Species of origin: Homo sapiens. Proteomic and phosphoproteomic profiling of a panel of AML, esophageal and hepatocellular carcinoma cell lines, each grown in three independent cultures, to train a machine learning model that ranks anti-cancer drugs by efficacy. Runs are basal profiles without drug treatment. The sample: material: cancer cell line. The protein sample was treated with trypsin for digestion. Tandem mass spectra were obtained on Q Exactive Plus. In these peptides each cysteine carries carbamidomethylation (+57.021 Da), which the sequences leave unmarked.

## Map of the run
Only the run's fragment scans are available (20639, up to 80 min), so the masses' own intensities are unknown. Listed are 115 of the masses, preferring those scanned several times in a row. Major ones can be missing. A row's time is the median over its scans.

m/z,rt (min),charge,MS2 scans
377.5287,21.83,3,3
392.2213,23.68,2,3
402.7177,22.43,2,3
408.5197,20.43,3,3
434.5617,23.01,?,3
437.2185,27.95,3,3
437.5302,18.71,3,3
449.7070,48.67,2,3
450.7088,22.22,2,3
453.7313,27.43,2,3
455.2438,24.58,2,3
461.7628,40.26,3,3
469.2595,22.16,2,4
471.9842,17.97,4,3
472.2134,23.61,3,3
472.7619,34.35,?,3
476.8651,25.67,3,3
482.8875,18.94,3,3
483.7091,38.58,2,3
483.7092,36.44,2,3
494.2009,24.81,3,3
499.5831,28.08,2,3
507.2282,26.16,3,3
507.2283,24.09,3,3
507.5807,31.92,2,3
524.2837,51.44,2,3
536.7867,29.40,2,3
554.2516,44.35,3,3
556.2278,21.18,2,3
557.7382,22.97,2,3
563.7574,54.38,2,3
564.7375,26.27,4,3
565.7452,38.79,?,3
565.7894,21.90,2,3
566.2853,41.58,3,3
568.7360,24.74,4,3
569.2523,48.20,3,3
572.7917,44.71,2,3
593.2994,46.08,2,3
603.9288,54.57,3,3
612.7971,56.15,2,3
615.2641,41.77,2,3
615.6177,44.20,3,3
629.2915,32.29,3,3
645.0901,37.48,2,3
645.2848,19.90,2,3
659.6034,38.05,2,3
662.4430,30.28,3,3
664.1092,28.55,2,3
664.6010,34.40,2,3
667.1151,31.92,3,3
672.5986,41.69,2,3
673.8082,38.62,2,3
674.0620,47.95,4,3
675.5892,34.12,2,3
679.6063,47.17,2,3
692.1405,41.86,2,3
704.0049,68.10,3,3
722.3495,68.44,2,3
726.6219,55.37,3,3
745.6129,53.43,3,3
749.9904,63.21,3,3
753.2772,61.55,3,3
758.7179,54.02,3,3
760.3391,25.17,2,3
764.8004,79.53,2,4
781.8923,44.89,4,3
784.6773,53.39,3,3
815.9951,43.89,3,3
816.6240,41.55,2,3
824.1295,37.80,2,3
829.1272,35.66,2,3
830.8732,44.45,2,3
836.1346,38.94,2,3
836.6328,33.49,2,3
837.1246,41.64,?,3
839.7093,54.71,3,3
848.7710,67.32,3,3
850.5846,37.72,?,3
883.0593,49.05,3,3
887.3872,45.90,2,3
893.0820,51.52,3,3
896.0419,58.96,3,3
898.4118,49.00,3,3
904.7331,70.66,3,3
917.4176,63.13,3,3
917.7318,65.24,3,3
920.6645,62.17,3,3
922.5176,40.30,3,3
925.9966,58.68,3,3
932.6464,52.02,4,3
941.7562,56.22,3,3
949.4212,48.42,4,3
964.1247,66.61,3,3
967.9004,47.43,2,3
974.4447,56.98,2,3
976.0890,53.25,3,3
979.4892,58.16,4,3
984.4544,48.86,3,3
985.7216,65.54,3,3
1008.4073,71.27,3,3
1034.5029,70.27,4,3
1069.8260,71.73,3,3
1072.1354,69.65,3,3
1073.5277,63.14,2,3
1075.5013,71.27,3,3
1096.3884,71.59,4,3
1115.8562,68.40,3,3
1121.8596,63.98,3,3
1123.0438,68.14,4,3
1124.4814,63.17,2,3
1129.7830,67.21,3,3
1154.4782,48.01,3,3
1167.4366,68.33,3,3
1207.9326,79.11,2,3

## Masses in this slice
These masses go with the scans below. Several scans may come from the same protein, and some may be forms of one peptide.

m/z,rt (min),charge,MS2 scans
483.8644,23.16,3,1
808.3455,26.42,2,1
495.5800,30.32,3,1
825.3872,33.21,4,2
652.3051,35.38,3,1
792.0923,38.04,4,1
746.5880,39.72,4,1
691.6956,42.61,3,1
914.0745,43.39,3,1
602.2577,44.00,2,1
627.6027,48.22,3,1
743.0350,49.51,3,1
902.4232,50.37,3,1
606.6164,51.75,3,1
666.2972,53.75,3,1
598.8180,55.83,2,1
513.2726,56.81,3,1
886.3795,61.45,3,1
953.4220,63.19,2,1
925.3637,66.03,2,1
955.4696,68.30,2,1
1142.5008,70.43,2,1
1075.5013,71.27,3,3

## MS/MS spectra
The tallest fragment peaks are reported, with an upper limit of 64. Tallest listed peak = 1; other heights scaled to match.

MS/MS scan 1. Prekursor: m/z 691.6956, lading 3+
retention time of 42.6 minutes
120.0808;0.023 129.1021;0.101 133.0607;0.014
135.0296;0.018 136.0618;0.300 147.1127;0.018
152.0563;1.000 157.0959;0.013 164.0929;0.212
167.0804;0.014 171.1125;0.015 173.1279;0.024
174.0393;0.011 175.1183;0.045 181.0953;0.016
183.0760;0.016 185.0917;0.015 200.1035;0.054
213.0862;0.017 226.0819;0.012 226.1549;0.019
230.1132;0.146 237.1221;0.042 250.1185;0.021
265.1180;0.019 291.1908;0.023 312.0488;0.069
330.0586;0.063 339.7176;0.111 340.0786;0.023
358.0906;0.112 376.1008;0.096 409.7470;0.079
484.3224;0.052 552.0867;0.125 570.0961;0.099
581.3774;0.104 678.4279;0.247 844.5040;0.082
What each peak is: y1 175.1183; y4 484.3224; y5 581.3774; y5++ 291.1908; y6 678.4279; y6++ 339.7176; b2 200.1035; b2-NH3 183.0760
Top candidate: AQKPTGSVGSTVTT[Phospho]PPPLVR
Assignment confidence: 45%
Not ruled out: AQKPTGSVGSTVT[Phospho]TPPPLVR (confidence 20%); AQKPTGSVGST[Phospho]VTTPPPLVR (confidence 10%); AQKPTGSVGS[Phospho]TVTTPPPLVR (confidence 10%)
The fragments leave the site open.

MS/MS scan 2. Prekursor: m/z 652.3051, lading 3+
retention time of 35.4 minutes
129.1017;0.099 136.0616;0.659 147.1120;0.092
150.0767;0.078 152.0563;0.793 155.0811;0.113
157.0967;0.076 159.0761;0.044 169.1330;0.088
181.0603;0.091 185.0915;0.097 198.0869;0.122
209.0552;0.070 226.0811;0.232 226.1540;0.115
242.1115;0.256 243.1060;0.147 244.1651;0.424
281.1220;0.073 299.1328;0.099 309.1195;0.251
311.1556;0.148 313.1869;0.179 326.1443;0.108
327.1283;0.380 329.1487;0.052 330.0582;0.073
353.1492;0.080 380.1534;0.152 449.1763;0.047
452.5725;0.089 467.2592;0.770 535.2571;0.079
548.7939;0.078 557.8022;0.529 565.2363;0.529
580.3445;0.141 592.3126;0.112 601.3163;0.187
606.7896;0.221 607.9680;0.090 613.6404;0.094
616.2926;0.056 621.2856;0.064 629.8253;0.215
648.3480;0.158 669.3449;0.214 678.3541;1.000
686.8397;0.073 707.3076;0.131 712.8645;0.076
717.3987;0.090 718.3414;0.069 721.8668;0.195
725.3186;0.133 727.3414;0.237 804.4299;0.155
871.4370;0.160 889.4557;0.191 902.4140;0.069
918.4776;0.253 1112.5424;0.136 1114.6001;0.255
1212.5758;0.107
What each peak is: y1 147.1120; y2 244.1651; y5 565.2363; y8 902.4140; y11 1212.5758; y11++ 606.7896; y14++ 727.3414; b2 243.1060; y1-H2O 129.1017; y2-H2O 226.1540; y3-H3PO4 313.1869; y3-H3PO4++ 157.0967; y5-H3PO4 467.2592; y6-H3PO4 580.3445; y7-H3PO4 717.3987; y8-H3PO4 804.4299; y9-H3PO4 918.4776; y11-H3PO4 1114.6001; y11-H3PO4++ 557.8022; y12-H3PO4++ 601.3163; y13-H3PO4++ 629.8253; y14-H3PO4++ 678.3541; y14-H2O++ 718.3414; y15-H3PO4++ 721.8668; b2-NH3 226.0811; b3-H2O 326.1443; b3-NH3 327.1283; b8-H2O 725.3186; b14-H2O++ 686.8397; internal-PG 155.0811; internal-AS 159.0761; internal-SP 185.0915; internal-SPG 242.1115; internal-PVNSH 535.2571; internal-PVNSHL 648.3480
Top candidate: QNTASPGSPVNSHLPGS[Phospho]PK
Assignment confidence: 99%
Not ruled out: none

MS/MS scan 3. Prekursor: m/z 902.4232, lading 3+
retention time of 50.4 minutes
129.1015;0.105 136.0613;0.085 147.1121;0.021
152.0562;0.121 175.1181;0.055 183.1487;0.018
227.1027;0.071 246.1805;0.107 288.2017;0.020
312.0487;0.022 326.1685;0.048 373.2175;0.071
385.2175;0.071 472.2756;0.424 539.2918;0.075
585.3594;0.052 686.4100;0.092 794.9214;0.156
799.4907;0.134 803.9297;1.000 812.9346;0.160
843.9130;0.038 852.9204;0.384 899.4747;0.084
What each peak is: y1 147.1121; y2 246.1805; y4 472.2756; y5 585.3594; y6 686.4100; y7 799.4907; y1-H2O 129.1015; internal-PEV 326.1685
Top candidate: KALSSLHGDDQDS[Phospho]EDEVLTIPEVK
Assignment confidence: 35%
Not ruled out: KALSS[Phospho]LHGDDQDSEDEVLTIPEVK (confidence 30%); KALS[Phospho]SLHGDDQDSEDEVLTIPEVK (confidence 25%)
The fragments leave the site open.

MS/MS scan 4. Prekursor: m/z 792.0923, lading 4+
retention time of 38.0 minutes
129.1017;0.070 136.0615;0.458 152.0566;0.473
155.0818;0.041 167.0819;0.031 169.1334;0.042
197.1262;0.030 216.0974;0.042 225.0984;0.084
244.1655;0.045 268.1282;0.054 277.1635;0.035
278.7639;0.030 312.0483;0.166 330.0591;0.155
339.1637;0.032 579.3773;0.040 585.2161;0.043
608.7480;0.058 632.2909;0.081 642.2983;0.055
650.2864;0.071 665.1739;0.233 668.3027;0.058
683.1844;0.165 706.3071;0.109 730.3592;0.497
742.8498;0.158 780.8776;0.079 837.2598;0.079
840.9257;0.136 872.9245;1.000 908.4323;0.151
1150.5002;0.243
What each peak is: y6 706.3071; y11 1150.5002; y12++ 632.2909; y14++ 730.3592; y15++ 780.8776; y17++ 872.9245; y18++ 908.4323; b2 225.0984; b6 683.1844; b8 837.2598; y1-H2O 129.1017; y17-CH4SO++ 840.9257; b6-H3PO4 585.2161; b6-H2O 665.1739; internal-PG 155.0818; internal-PV-CO 169.1334; internal-PV 197.1262; internal-NT 216.0974; internal-SPGP 339.1637
Top candidate: SHM[Oxidation]S[Phospho]GSPGPGGSNTAPSTPVIGGSDKPGM[Oxidation]EEK
Assignment confidence: 50%
Not ruled out: SHM[Oxidation]SGS[Phospho]PGPGGSNTAPSTPVIGGSDKPGM[Oxidation]EEK (confidence 35%)
The fragments leave the site open.

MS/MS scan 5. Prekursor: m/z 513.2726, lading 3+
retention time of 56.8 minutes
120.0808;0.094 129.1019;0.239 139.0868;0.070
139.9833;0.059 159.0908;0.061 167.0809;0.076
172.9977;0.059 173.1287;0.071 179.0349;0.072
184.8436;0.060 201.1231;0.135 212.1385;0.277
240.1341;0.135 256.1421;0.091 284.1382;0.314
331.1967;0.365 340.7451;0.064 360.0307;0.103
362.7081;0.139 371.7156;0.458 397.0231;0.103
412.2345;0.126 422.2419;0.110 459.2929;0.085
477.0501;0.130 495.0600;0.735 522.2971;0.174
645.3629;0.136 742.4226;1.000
What each peak is: y3 331.1967; y4 459.2929; y6 742.4226; y6++ 371.7156; y7++ 422.2419; y9++ 522.2971; y1-H2O 129.1019; y6-H2O++ 362.7081; internal-IS-CO 173.1287; internal-IS 201.1231; internal-PW-CO 256.1421; internal-PW 284.1382; internal-PWK 412.2345; Imm-W 159.0908
Top candidate: TS[Phospho]IISLTPWKPSK
Assignment confidence: 55%
Not ruled out: T[Phospho]SIISLTPWKPSK (confidence 40%)
The fragments leave the site open.

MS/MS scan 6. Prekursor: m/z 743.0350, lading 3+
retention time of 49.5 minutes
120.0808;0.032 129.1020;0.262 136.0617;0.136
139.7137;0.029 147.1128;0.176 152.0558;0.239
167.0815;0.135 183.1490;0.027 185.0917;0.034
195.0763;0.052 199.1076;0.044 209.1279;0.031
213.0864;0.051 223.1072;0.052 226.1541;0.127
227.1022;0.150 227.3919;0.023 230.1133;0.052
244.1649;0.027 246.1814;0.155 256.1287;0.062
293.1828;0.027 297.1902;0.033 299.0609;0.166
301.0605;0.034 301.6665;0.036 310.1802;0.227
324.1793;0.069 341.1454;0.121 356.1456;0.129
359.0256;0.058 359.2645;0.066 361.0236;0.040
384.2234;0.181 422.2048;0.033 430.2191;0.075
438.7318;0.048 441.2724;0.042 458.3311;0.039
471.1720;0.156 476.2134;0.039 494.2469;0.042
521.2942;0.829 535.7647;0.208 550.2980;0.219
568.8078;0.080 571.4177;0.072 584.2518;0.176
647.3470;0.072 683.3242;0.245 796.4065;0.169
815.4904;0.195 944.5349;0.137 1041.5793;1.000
What each peak is: y1 147.1128; y2 246.1814; y3 359.2645; y4 458.3311; y5 571.4177; y7 815.4904; y8 944.5349; y9 1041.5793; y9++ 521.2942; b2 226.1541; b4 384.2234; y1-H2O 129.1020; b2-NH3 209.1279; b6-H3PO4 550.2980; b7-H3PO4 647.3470; b7-H3PO4++ 324.1793; b9-H3PO4++ 430.2191; b10-H3PO4++ 494.2469; internal-PS-H2O 167.0815; internal-PS 185.0917; internal-TP 199.1076; internal-PD 213.0864; internal-PE 227.1022; internal-QT 230.1133; internal-PSA 256.1287; internal-PDQ 341.1454; internal-PEE 356.1456; internal-DLVI 441.2724; internal-PEED 471.1720; internal-PEEDL 584.2518; internal-PEEDLV 683.3242
Top candidate: KPSAPS[Phospho]PPDQTPEEDLVIVK
Assignment confidence: 98%
Not ruled out: none

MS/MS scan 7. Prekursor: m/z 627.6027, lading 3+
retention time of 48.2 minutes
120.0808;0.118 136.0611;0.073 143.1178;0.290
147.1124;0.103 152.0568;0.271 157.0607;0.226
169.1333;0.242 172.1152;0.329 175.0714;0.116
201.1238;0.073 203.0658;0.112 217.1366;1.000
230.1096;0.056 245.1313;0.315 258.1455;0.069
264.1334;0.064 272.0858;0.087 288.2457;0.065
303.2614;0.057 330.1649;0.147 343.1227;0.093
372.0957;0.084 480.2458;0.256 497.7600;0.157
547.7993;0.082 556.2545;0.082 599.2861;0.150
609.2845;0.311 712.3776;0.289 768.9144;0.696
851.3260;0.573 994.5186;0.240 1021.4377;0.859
What each peak is: y1 147.1124; y4 480.2458; y6 851.3260; y8 1021.4377; y10++ 609.2845; b2 203.0658; y2-H2O 258.1455; b3-H2O 272.0858; b4-H2O 343.1227; a2 175.0714; Imm-F 120.0808
Top candidate: SDSASSEPVGIY[Phospho]QGFEK
Assignment confidence: 90%
Not ruled out: none

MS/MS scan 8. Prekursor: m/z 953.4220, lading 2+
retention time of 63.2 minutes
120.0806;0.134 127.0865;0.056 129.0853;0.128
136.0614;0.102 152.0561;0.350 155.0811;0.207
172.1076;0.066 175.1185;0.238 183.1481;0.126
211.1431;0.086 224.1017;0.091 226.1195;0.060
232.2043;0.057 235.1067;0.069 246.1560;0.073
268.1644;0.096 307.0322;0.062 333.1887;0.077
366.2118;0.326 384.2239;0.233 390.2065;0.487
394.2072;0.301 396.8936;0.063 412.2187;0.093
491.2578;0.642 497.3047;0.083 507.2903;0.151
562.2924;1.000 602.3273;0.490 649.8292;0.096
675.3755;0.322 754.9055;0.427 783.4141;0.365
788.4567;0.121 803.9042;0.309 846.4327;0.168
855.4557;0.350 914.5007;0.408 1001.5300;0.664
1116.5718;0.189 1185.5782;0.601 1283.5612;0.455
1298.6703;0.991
What each peak is: y1 175.1185; y2 246.1560; y3 333.1887; y4 390.2065; y5 491.2578; y6 562.2924; y7 675.3755; y8 788.4567; b5 412.2187; y10-H3PO4 914.5007; y11-H3PO4 1001.5300; y12-H3PO4 1116.5718; y13-H3PO4 1283.5612; y16-H3PO4++ 803.9042; b5-H2O 394.2072; b6-H2O 507.2903; a5 384.2239; internal-GP-CO 127.0865; internal-GP 155.0811; internal-PL-CO 183.1481; internal-PL 211.1431; internal-GPL 268.1644
Top candidate: GSGPLLS[Phospho]DSGS[Phospho]LLATGSAR
Assignment confidence: 98%
Not ruled out: none

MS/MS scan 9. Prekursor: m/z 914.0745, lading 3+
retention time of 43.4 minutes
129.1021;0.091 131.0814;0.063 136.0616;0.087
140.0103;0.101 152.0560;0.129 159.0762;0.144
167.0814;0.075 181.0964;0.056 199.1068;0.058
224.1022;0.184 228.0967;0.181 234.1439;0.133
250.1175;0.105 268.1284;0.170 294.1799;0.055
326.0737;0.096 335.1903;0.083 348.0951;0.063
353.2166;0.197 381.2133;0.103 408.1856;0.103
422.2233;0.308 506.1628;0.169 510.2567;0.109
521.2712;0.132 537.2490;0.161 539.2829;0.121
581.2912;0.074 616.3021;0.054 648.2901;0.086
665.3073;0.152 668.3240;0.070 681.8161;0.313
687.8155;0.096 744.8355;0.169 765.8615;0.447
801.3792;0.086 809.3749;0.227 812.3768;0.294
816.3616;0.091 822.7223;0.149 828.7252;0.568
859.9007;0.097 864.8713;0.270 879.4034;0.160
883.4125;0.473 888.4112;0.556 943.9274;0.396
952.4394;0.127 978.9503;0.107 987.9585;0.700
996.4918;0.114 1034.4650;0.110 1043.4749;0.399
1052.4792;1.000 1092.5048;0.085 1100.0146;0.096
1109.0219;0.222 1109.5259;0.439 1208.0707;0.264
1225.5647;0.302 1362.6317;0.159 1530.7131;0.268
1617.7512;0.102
What each peak is: y2 234.1439; y3 335.1903; y4 422.2233; y5 537.2490; y6 665.3073; y7 812.3768; y8 883.4125; y9 996.4918; y11 1225.5647; y12 1362.6317; y12++ 681.8161; y14 1530.7131; y14++ 765.8615; y15 1617.7512; y15++ 809.3749; y16++ 859.9007; y17++ 888.4112; y18++ 952.4394; y19++ 987.9585; y20++ 1052.4792; y21++ 1109.0219; y23++ 1208.0707; b2 159.0762; b3 326.0737; y1-H2O 129.1021; y17-H2O++ 879.4034; y18-NH3++ 943.9274; y19-H2O++ 978.9503; y20-H2O++ 1043.4749; y21-H2O++ 1100.0146; b3-H3PO4 228.0967; b5-H2O 506.1628; b6-H3PO4 539.2829; b7-H3PO4 668.3240; a2 131.0814; internal-PT-H2O 181.0964; internal-PT 199.1068; y21++ 13C 1109.5259
Top candidate: SAS[Phospho]PTIEAQGTSPAHDNIAFQDSTSK
Assignment confidence: 95%
Not ruled out: none

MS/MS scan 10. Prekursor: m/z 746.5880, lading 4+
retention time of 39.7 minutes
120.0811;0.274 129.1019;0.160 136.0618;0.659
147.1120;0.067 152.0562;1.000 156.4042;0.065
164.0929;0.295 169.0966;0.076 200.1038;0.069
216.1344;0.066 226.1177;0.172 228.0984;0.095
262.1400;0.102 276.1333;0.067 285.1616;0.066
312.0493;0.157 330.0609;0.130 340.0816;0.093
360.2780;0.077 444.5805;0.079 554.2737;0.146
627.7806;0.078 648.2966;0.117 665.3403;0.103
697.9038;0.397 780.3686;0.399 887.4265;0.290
What each peak is: y1 147.1120; y2 262.1400; y6 665.3403; y7 780.3686; y16++ 887.4265; y1-H2O 129.1019; b3-H3PO4 228.0984; Imm-F 120.0811
Top candidate: SAS[Phospho]PTIEAQGTSPAHDNIAFQDSTSKDK
Assignment confidence: 30%
Not ruled out: SASPTIEAQGTS[Phospho]PAHDNIAFQDSTSKDK (confidence 15%); S[Phospho]ASPTIEAQGTSPAHDNIAFQDSTSKDK (confidence 10%)
The fragments leave the site open.

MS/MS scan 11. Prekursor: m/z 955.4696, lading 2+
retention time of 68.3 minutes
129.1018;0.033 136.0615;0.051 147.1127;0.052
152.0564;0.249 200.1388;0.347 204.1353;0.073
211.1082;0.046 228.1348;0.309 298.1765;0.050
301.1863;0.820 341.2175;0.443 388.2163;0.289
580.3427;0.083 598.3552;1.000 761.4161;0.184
What each peak is: y1 147.1127; y2 204.1353; y3 301.1863; y4 388.2163; y6 598.3552; y7 761.4161; b2 228.1348; b3 341.2175; y1-H2O 129.1018; b2-NH3 211.1082; b6-H3PO4 580.3427; a2 200.1388; internal-PLS 298.1765
Top candidate: NLLLS[Phospho]GDNELYPLSPGK
Assignment confidence: 98%
Not ruled out: none

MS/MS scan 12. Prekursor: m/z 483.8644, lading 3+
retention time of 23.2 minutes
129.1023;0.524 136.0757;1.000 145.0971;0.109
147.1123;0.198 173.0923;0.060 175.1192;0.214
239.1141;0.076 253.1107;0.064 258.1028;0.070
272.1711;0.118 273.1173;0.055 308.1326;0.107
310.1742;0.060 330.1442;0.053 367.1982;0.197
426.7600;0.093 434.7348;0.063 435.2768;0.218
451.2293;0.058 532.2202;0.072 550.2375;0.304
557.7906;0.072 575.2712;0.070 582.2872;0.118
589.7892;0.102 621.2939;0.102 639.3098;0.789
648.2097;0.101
What each peak is: y1 147.1123; y2 310.1742; y3 367.1982; y5 582.2872; y6 639.3098; b2 239.1141; b6 648.2097; y1-H2O 129.1023; y6-H2O 621.2939; b3-H3PO4 308.1326; b6-H3PO4 550.2375; internal-GSQ 273.1173; Imm-Y 136.0757
Top candidate: THS[Phospho]QGGYGSQGYK
Assignment confidence: 90%
Not ruled out: T[Phospho]HSQGGYGSQGYK (confidence 10%)
The fragments leave the site open.

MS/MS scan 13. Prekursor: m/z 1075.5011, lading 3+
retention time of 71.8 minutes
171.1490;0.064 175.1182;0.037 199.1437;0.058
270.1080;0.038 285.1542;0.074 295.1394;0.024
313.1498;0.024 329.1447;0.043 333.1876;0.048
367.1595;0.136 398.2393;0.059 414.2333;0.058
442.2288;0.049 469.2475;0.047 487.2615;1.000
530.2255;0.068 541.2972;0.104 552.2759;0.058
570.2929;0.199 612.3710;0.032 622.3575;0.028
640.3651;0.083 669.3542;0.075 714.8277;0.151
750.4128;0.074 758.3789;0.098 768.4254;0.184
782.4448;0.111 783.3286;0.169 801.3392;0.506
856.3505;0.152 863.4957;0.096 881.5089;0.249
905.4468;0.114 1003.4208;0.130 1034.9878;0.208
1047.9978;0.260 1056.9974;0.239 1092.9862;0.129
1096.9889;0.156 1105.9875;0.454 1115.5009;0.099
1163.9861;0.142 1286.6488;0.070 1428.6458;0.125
What each peak is: no ion series assigned
Top candidate: none found

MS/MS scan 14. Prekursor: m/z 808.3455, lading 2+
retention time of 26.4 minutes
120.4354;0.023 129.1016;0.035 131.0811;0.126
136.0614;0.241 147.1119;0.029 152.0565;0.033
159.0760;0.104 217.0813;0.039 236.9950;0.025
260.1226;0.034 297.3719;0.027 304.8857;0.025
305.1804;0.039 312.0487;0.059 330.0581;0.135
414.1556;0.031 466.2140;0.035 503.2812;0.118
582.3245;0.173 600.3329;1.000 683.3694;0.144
What each peak is: y1 147.1119; y3 305.1804; y5 503.2812; y6 600.3329; b2 159.0760; b3 260.1226; y1-H2O 129.1016; y6-H2O 582.3245; y7-H3PO4 683.3694; b5-H2O 414.1556; a2 131.0811; internal-TD 217.0813
Top candidate: SATDGNTSTT[Phospho]PPTSAK
Assignment confidence: 65%
Not ruled out: SATDGNTS[Phospho]TTPPTSAK (confidence 15%); SATDGNT[Phospho]STTPPTSAK (confidence 10%)
The fragments leave the site open.

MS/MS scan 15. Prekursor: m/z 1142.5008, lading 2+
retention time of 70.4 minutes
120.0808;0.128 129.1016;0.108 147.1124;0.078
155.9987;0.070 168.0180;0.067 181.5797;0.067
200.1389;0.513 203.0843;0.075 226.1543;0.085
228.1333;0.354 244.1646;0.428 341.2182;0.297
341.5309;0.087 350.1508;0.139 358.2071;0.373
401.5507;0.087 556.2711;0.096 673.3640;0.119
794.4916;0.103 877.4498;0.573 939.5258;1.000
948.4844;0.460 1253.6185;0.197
What each peak is: y1 147.1124; y2 244.1646; y3 358.2071; b2 228.1333; b3 341.2182; y1-H2O 129.1016; y2-H2O 226.1543; y6-H3PO4 673.3640; y8-H3PO4 877.4498; y9-H3PO4 948.4844; y12-H3PO4 1253.6185; a2 200.1389; Imm-F 120.0808
Top candidate: NLIDSM[Oxidation]DQSAFAGFS[Phospho]FVNPK
Assignment confidence: 90%
Not ruled out: none

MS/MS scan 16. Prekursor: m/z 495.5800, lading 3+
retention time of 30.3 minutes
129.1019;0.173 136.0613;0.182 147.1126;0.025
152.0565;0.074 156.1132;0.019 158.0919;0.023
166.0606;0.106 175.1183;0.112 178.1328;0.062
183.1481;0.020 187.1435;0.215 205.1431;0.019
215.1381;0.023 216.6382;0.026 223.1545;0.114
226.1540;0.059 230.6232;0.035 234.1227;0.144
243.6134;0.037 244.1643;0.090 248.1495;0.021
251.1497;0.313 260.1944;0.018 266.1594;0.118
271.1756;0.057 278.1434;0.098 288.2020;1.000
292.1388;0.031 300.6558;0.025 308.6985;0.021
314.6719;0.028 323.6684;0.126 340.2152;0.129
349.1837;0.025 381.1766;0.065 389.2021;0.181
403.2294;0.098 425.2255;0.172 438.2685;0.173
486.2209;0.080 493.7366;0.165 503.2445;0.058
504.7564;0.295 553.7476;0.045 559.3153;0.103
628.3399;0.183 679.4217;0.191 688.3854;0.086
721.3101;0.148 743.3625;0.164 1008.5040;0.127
What each peak is: y1 175.1183; y2 288.2020; y3 403.2294; y5 559.3153; y10++ 553.7476; b2 251.1497; y1-NH3 158.0919; y2-NH3 271.1756; y6-H3PO4 628.3399; y6-H3PO4++ 314.6719; y7-H3PO4 743.3625; y10-H3PO4 1008.5040; y10-H3PO4++ 504.7564; a2 223.1545; internal-KP 226.1540; internal-HK 266.1594; internal-PPAD 381.1766
Top candidate: LHKPPADS[Phospho]GVDLR
Assignment confidence: 99%
Not ruled out: none

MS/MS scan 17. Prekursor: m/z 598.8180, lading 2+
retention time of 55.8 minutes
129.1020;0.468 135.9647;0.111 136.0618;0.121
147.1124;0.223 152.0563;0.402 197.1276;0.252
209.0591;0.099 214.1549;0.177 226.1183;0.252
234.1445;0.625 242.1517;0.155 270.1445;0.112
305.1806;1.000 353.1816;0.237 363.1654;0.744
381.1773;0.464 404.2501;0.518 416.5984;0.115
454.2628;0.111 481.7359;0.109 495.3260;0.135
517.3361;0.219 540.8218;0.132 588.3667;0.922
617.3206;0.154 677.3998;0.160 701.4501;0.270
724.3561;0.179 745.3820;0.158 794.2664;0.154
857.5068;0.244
What each peak is: y1 147.1124; y2 234.1445; y3 305.1806; y4 404.2501; y5 517.3361; y6 588.3667; y7 701.4501; b2 242.1517; y1-H2O 129.1020; y9-H3PO4 857.5068; a2 214.1549
Top candidate: QLS[Phospho]SLALVASK
Assignment confidence: 50%
Not ruled out: QLSS[Phospho]LALVASK (confidence 45%)
The fragments leave the site open.

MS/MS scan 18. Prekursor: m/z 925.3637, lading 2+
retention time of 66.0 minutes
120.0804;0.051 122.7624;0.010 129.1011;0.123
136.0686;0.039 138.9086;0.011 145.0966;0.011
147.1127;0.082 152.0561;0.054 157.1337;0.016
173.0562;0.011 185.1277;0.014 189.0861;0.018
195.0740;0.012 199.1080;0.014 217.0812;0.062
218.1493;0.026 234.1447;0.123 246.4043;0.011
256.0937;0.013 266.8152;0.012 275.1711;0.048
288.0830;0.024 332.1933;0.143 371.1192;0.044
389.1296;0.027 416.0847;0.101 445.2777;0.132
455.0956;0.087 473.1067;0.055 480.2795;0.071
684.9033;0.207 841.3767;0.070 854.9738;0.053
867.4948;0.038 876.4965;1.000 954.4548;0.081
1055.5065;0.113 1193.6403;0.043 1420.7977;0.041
What each peak is: y1 147.1127; y2 234.1447; y4 480.2795; y7 841.3767; y8 954.4548; y9 1055.5065; b2 217.0812; b4 389.1296; y1-H2O 129.1011; b3-H2O 256.0937; b4-H2O 371.1192; a2 189.0861; internal-DGD 288.0830; internal-GDY[Phospho] 416.0847; Imm-F 120.0804
Top candidate: TDGDY[Phospho]YTLDDMFVSK
Assignment confidence: 60%
Not ruled out: TDGDYY[Phospho]TLDDMFVSK (confidence 35%)
The fragments leave the site open.

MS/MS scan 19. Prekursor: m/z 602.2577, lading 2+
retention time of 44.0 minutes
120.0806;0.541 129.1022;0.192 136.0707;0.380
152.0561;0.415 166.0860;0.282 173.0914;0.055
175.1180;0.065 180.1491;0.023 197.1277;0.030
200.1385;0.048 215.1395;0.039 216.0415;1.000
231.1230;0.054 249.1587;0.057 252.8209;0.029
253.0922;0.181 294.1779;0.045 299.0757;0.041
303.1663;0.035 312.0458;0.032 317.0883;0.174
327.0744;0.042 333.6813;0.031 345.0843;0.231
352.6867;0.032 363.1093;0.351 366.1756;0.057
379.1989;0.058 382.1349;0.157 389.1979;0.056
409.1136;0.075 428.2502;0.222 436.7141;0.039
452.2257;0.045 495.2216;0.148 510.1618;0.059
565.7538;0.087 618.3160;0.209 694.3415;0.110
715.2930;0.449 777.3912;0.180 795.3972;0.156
What each peak is: y1 166.0860; y2 409.1136; y3 510.1618; b2 200.1385; b4 452.2257; b6 694.3415; b7 795.3972; b7-H2O 777.3912; b7-H2O++ 389.1979; internal-HDE 382.1349; internal-HDEL 495.2216; Imm-F 120.0806; Imm-Y(ph) 216.0415
Top candidate: AKHDELTY[Phospho]F
Assignment confidence: 98%
Not ruled out: none

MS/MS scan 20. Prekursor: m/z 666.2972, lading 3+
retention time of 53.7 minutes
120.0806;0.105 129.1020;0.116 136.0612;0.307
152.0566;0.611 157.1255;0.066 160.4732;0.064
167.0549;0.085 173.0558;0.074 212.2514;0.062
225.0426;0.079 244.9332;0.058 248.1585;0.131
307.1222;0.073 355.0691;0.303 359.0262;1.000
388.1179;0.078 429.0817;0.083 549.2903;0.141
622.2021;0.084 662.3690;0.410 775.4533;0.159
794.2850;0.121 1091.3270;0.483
What each peak is: y2 248.1585; y5 549.2903; y6 662.3690; y7 775.4533; y1-H2O 129.1020; b5-H2O 622.2021; b8-H2O 1091.3270
Top candidate: EEDEHPY[Phospho]ELLLTAETK
Assignment confidence: 90%
Not ruled out: none

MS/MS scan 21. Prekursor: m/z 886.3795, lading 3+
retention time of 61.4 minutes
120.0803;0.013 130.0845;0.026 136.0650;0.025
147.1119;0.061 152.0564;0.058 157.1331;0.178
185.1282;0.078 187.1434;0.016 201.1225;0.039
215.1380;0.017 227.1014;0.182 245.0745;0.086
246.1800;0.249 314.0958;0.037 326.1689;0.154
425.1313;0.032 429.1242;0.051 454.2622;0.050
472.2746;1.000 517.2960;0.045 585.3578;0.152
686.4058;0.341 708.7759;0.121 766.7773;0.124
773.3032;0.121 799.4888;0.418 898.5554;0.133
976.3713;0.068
What each peak is: y1 147.1119; y2 246.1800; y4 472.2746; y5 585.3578; y6 686.4058; y7 799.4888; y8 898.5554; b2 185.1282; b9 976.3713; y1-NH3 130.0845; b5-H3PO4 454.2622; b14-H3PO4++ 766.7773; a2 157.1331; internal-LT-CO 187.1434; internal-SL 201.1225; internal-LT 215.1380; internal-PE 227.1014; internal-ED 245.0745; internal-PEV 326.1689
Top candidate: ALS[Phospho]SLHGDDQDS[Phospho]EDEVLTIPEVK
Assignment confidence: 50%
Not ruled out: ALSS[Phospho]LHGDDQDS[Phospho]EDEVLTIPEVK (confidence 45%)
The fragments leave the site open.

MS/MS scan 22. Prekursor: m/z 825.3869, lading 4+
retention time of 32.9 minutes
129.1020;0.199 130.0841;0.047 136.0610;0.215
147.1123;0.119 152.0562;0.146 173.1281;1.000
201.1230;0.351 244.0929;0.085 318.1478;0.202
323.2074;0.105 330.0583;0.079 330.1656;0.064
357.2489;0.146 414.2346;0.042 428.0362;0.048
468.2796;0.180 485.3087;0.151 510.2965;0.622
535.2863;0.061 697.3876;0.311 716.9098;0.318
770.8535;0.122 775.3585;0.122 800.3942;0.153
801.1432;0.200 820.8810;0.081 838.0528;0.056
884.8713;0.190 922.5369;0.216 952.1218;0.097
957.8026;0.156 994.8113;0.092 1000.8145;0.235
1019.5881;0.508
What each peak is: y1 147.1123; y3 357.2489; y4 485.3087; y6 697.3876; y8 922.5369; y9 1019.5881; y9++ 510.2965; y13++ 716.9098; y21+++ 838.0528; y26++++ 775.3585; b2 201.1230; b3 330.1656; y1-H2O 129.1020; y1-NH3 130.0841; y4-NH3 468.2796; b15-H3PO4++ 884.8713; a2 173.1281; precursor-H2O++++ 820.8810; internal-EN 244.0929; internal-KPP 323.2074; internal-PTSK 414.2346; internal-PPKPD 535.2863
Top candidate: SLENETLNKEEDCHS[Phospho]PTSKPPKPDQPLK
Assignment confidence: 70%
Not ruled out: SLENET[Phospho]LNKEEDCHSPTSKPPKPDQPLK (confidence 15%)
The fragments leave the site open.

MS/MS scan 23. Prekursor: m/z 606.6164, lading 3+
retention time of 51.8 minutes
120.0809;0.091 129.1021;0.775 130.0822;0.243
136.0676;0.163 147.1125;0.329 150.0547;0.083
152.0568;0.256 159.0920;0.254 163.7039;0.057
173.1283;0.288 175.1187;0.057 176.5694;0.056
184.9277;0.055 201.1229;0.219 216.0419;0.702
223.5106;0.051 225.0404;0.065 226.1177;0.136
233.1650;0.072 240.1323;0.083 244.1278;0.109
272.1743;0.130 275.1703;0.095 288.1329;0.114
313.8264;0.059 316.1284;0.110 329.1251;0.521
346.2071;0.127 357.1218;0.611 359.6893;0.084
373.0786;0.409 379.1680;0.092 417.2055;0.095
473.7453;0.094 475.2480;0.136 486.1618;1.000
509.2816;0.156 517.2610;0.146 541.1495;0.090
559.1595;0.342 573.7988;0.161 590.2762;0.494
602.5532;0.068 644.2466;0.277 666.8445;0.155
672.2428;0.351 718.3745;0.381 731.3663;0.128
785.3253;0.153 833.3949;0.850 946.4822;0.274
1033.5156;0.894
What each peak is: y1 147.1125; y3 275.1703; y4 346.2071; y5 475.2480; y6 590.2762; y7 718.3745; y7++ 359.6893; y8 833.3949; y8++ 417.2055; y9 946.4822; y9++ 473.7453; y10 1033.5156; y10++ 517.2610; y11++ 573.7988; y12++ 666.8445; y13++ 731.3663; b2 357.1218; b3 486.1618; b4 672.2428; b5 785.3253; y1-H2O 129.1021; y2-NH3 201.1229; a2 329.1251; a4 644.2466; internal-DK 244.1278; internal-EW-CO 288.1329; internal-EW 316.1284; internal-Y[Phospho]E 373.0786; internal-Y[Phospho]EW-H2O 541.1495; internal-Y[Phospho]EW 559.1595; Imm-W 159.0920; Imm-Y(ph) 216.0419
Top candidate: LY[Phospho]EWISIDKDEAGAK
Assignment confidence: 99%
Not ruled out: none

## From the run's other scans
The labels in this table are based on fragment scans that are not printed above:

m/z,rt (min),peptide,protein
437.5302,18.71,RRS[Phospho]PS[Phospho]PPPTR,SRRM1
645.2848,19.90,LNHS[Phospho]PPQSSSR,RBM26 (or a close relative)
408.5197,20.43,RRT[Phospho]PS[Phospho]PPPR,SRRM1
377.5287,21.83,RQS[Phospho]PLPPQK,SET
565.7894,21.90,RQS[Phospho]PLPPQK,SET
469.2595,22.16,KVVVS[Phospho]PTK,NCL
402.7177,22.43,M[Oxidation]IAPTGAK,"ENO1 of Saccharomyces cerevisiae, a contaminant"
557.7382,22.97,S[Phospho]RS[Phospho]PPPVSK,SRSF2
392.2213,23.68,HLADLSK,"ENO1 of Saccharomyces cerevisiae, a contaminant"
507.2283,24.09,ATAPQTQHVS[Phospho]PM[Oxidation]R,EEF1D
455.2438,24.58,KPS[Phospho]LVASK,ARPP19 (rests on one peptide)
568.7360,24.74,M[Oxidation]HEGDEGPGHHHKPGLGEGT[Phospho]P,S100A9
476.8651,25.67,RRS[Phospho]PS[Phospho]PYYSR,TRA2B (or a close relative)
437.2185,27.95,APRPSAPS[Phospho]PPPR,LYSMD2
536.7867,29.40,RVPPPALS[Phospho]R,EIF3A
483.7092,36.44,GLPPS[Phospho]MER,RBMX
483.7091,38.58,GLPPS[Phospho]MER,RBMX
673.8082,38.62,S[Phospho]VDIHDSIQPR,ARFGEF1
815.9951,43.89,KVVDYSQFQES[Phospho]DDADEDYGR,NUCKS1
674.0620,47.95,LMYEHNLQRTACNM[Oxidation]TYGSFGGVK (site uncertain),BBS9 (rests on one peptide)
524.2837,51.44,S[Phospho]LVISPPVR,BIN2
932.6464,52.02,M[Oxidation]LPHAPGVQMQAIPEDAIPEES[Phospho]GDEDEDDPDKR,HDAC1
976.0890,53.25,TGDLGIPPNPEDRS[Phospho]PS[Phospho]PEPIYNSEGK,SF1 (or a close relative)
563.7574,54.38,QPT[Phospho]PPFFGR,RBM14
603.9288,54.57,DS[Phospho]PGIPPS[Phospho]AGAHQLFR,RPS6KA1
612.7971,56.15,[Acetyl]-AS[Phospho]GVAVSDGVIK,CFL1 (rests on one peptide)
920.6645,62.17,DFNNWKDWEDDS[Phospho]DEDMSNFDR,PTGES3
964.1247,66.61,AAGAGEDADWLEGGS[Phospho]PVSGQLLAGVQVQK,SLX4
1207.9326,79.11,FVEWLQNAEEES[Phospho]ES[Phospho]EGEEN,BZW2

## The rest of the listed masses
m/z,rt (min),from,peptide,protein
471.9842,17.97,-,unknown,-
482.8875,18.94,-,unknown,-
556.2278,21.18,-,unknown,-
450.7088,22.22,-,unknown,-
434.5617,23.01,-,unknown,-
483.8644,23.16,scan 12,THS[Phospho]QGGYGSQGYK (site uncertain),FARSA
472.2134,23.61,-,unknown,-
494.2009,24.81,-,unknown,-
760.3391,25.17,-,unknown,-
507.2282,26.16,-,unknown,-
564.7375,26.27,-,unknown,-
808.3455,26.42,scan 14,SATDGNTSTT[Phospho]PPTSAK (site uncertain),CUL4B
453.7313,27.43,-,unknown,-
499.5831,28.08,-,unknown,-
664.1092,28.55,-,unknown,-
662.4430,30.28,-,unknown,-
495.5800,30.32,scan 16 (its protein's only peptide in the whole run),LHKPPADS[Phospho]GVDLR,SLC16A3 (rests on one peptide)
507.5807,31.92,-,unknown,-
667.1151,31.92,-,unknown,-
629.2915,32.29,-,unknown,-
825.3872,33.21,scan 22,SLENETLNKEEDCHS[Phospho]PTSKPPKPDQPLK (site uncertain),EIF4B
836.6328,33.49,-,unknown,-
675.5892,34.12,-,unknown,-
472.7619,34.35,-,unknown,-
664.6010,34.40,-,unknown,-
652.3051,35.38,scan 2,QNTASPGSPVNSHLPGS[Phospho]PK,PSD4
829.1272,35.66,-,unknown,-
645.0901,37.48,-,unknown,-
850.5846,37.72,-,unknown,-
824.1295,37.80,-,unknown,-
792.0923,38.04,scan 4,SHM[Oxidation]S[Phospho]GSPGPGGSNTAPSTPVIGGSDKPGM[Oxidation]EEK (site uncertain),ESYT2
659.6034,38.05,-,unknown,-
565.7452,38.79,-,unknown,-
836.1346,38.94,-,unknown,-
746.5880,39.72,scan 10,SAS[Phospho]PTIEAQGTSPAHDNIAFQDSTSKDK (only a guess),"IRAG2, if the peptide is right"
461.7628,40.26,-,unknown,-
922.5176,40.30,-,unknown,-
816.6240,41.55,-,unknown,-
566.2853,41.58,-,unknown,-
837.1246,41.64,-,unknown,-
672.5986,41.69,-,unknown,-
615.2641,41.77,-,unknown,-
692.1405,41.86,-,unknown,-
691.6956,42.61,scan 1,AQKPTGSVGSTVTT[Phospho]PPPLVR (only a guess),"GATAD2A, if the peptide is right"
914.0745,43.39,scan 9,SAS[Phospho]PTIEAQGTSPAHDNIAFQDSTSK,IRAG2
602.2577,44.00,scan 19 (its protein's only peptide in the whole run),AKHDELTY[Phospho]F,CSTB (rests on one peptide)
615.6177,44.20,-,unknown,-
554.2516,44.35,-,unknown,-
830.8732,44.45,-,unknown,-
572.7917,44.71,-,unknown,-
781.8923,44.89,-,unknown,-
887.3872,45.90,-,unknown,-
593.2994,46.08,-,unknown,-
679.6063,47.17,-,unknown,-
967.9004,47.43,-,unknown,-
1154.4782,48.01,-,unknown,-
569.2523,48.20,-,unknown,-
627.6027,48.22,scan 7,SDSASSEPVGIY[Phospho]QGFEK,PRKCD
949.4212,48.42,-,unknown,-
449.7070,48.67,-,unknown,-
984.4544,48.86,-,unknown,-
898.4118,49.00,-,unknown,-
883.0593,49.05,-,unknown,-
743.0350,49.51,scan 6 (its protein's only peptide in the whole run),KPSAPS[Phospho]PPDQTPEEDLVIVK,ZKSCAN8 (rests on one peptide)
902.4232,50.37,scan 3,KALSSLHGDDQDS[Phospho]EDEVLTIPEVK (site uncertain),IGF2R
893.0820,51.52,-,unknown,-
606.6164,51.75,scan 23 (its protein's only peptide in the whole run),LY[Phospho]EWISIDKDEAGAK,INPPL1 (rests on one peptide)
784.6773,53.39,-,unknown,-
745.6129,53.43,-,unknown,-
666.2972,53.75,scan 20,EEDEHPY[Phospho]ELLLTAETK,ANKS1A
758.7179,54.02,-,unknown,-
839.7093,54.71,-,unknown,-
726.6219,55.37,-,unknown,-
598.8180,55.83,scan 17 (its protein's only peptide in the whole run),QLS[Phospho]SLALVASK (site uncertain),GMIP (rests on one peptide)
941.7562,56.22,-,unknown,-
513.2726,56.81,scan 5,TS[Phospho]IISLTPWKPSK (site uncertain),EVI2B
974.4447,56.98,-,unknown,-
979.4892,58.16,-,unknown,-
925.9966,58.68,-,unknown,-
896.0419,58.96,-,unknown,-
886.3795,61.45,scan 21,ALS[Phospho]SLHGDDQDS[Phospho]EDEVLTIPEVK (site uncertain),IGF2R
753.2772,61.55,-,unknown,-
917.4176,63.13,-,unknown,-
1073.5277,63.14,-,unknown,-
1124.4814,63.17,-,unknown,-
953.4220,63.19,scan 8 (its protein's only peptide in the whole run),GSGPLLS[Phospho]DSGS[Phospho]LLATGSAR,ADGRA2 (rests on one peptide)
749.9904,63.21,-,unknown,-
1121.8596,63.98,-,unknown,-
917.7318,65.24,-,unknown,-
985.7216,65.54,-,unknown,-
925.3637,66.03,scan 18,TDGDY[Phospho]YTLDDMFVSK (site uncertain),CWF19L2
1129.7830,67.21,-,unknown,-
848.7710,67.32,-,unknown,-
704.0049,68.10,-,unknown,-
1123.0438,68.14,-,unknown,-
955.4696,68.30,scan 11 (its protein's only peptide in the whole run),NLLLS[Phospho]GDNELYPLSPGK,OSBPL5 (rests on one peptide)
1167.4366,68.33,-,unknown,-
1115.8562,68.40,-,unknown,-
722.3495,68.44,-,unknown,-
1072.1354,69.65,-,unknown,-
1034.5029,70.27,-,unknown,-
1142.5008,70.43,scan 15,NLIDSM[Oxidation]DQSAFAGFS[Phospho]FVNPK,PRKCD
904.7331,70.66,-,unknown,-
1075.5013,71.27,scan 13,unknown,-
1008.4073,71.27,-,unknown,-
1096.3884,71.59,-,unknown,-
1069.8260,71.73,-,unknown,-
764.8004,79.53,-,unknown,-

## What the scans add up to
- Scans 3 and 21: 2 peptides of Cation-independent mannose-6-phosphate receptor (IGF2R, P11717). These scans cover residues 2397-2420 of its 2491 residues.
- Scans 7 and 15: 2 peptides of Protein kinase C delta type (PRKCD, Q05655). These scans cover residues 302-318 and 650-669 of its 676 residues.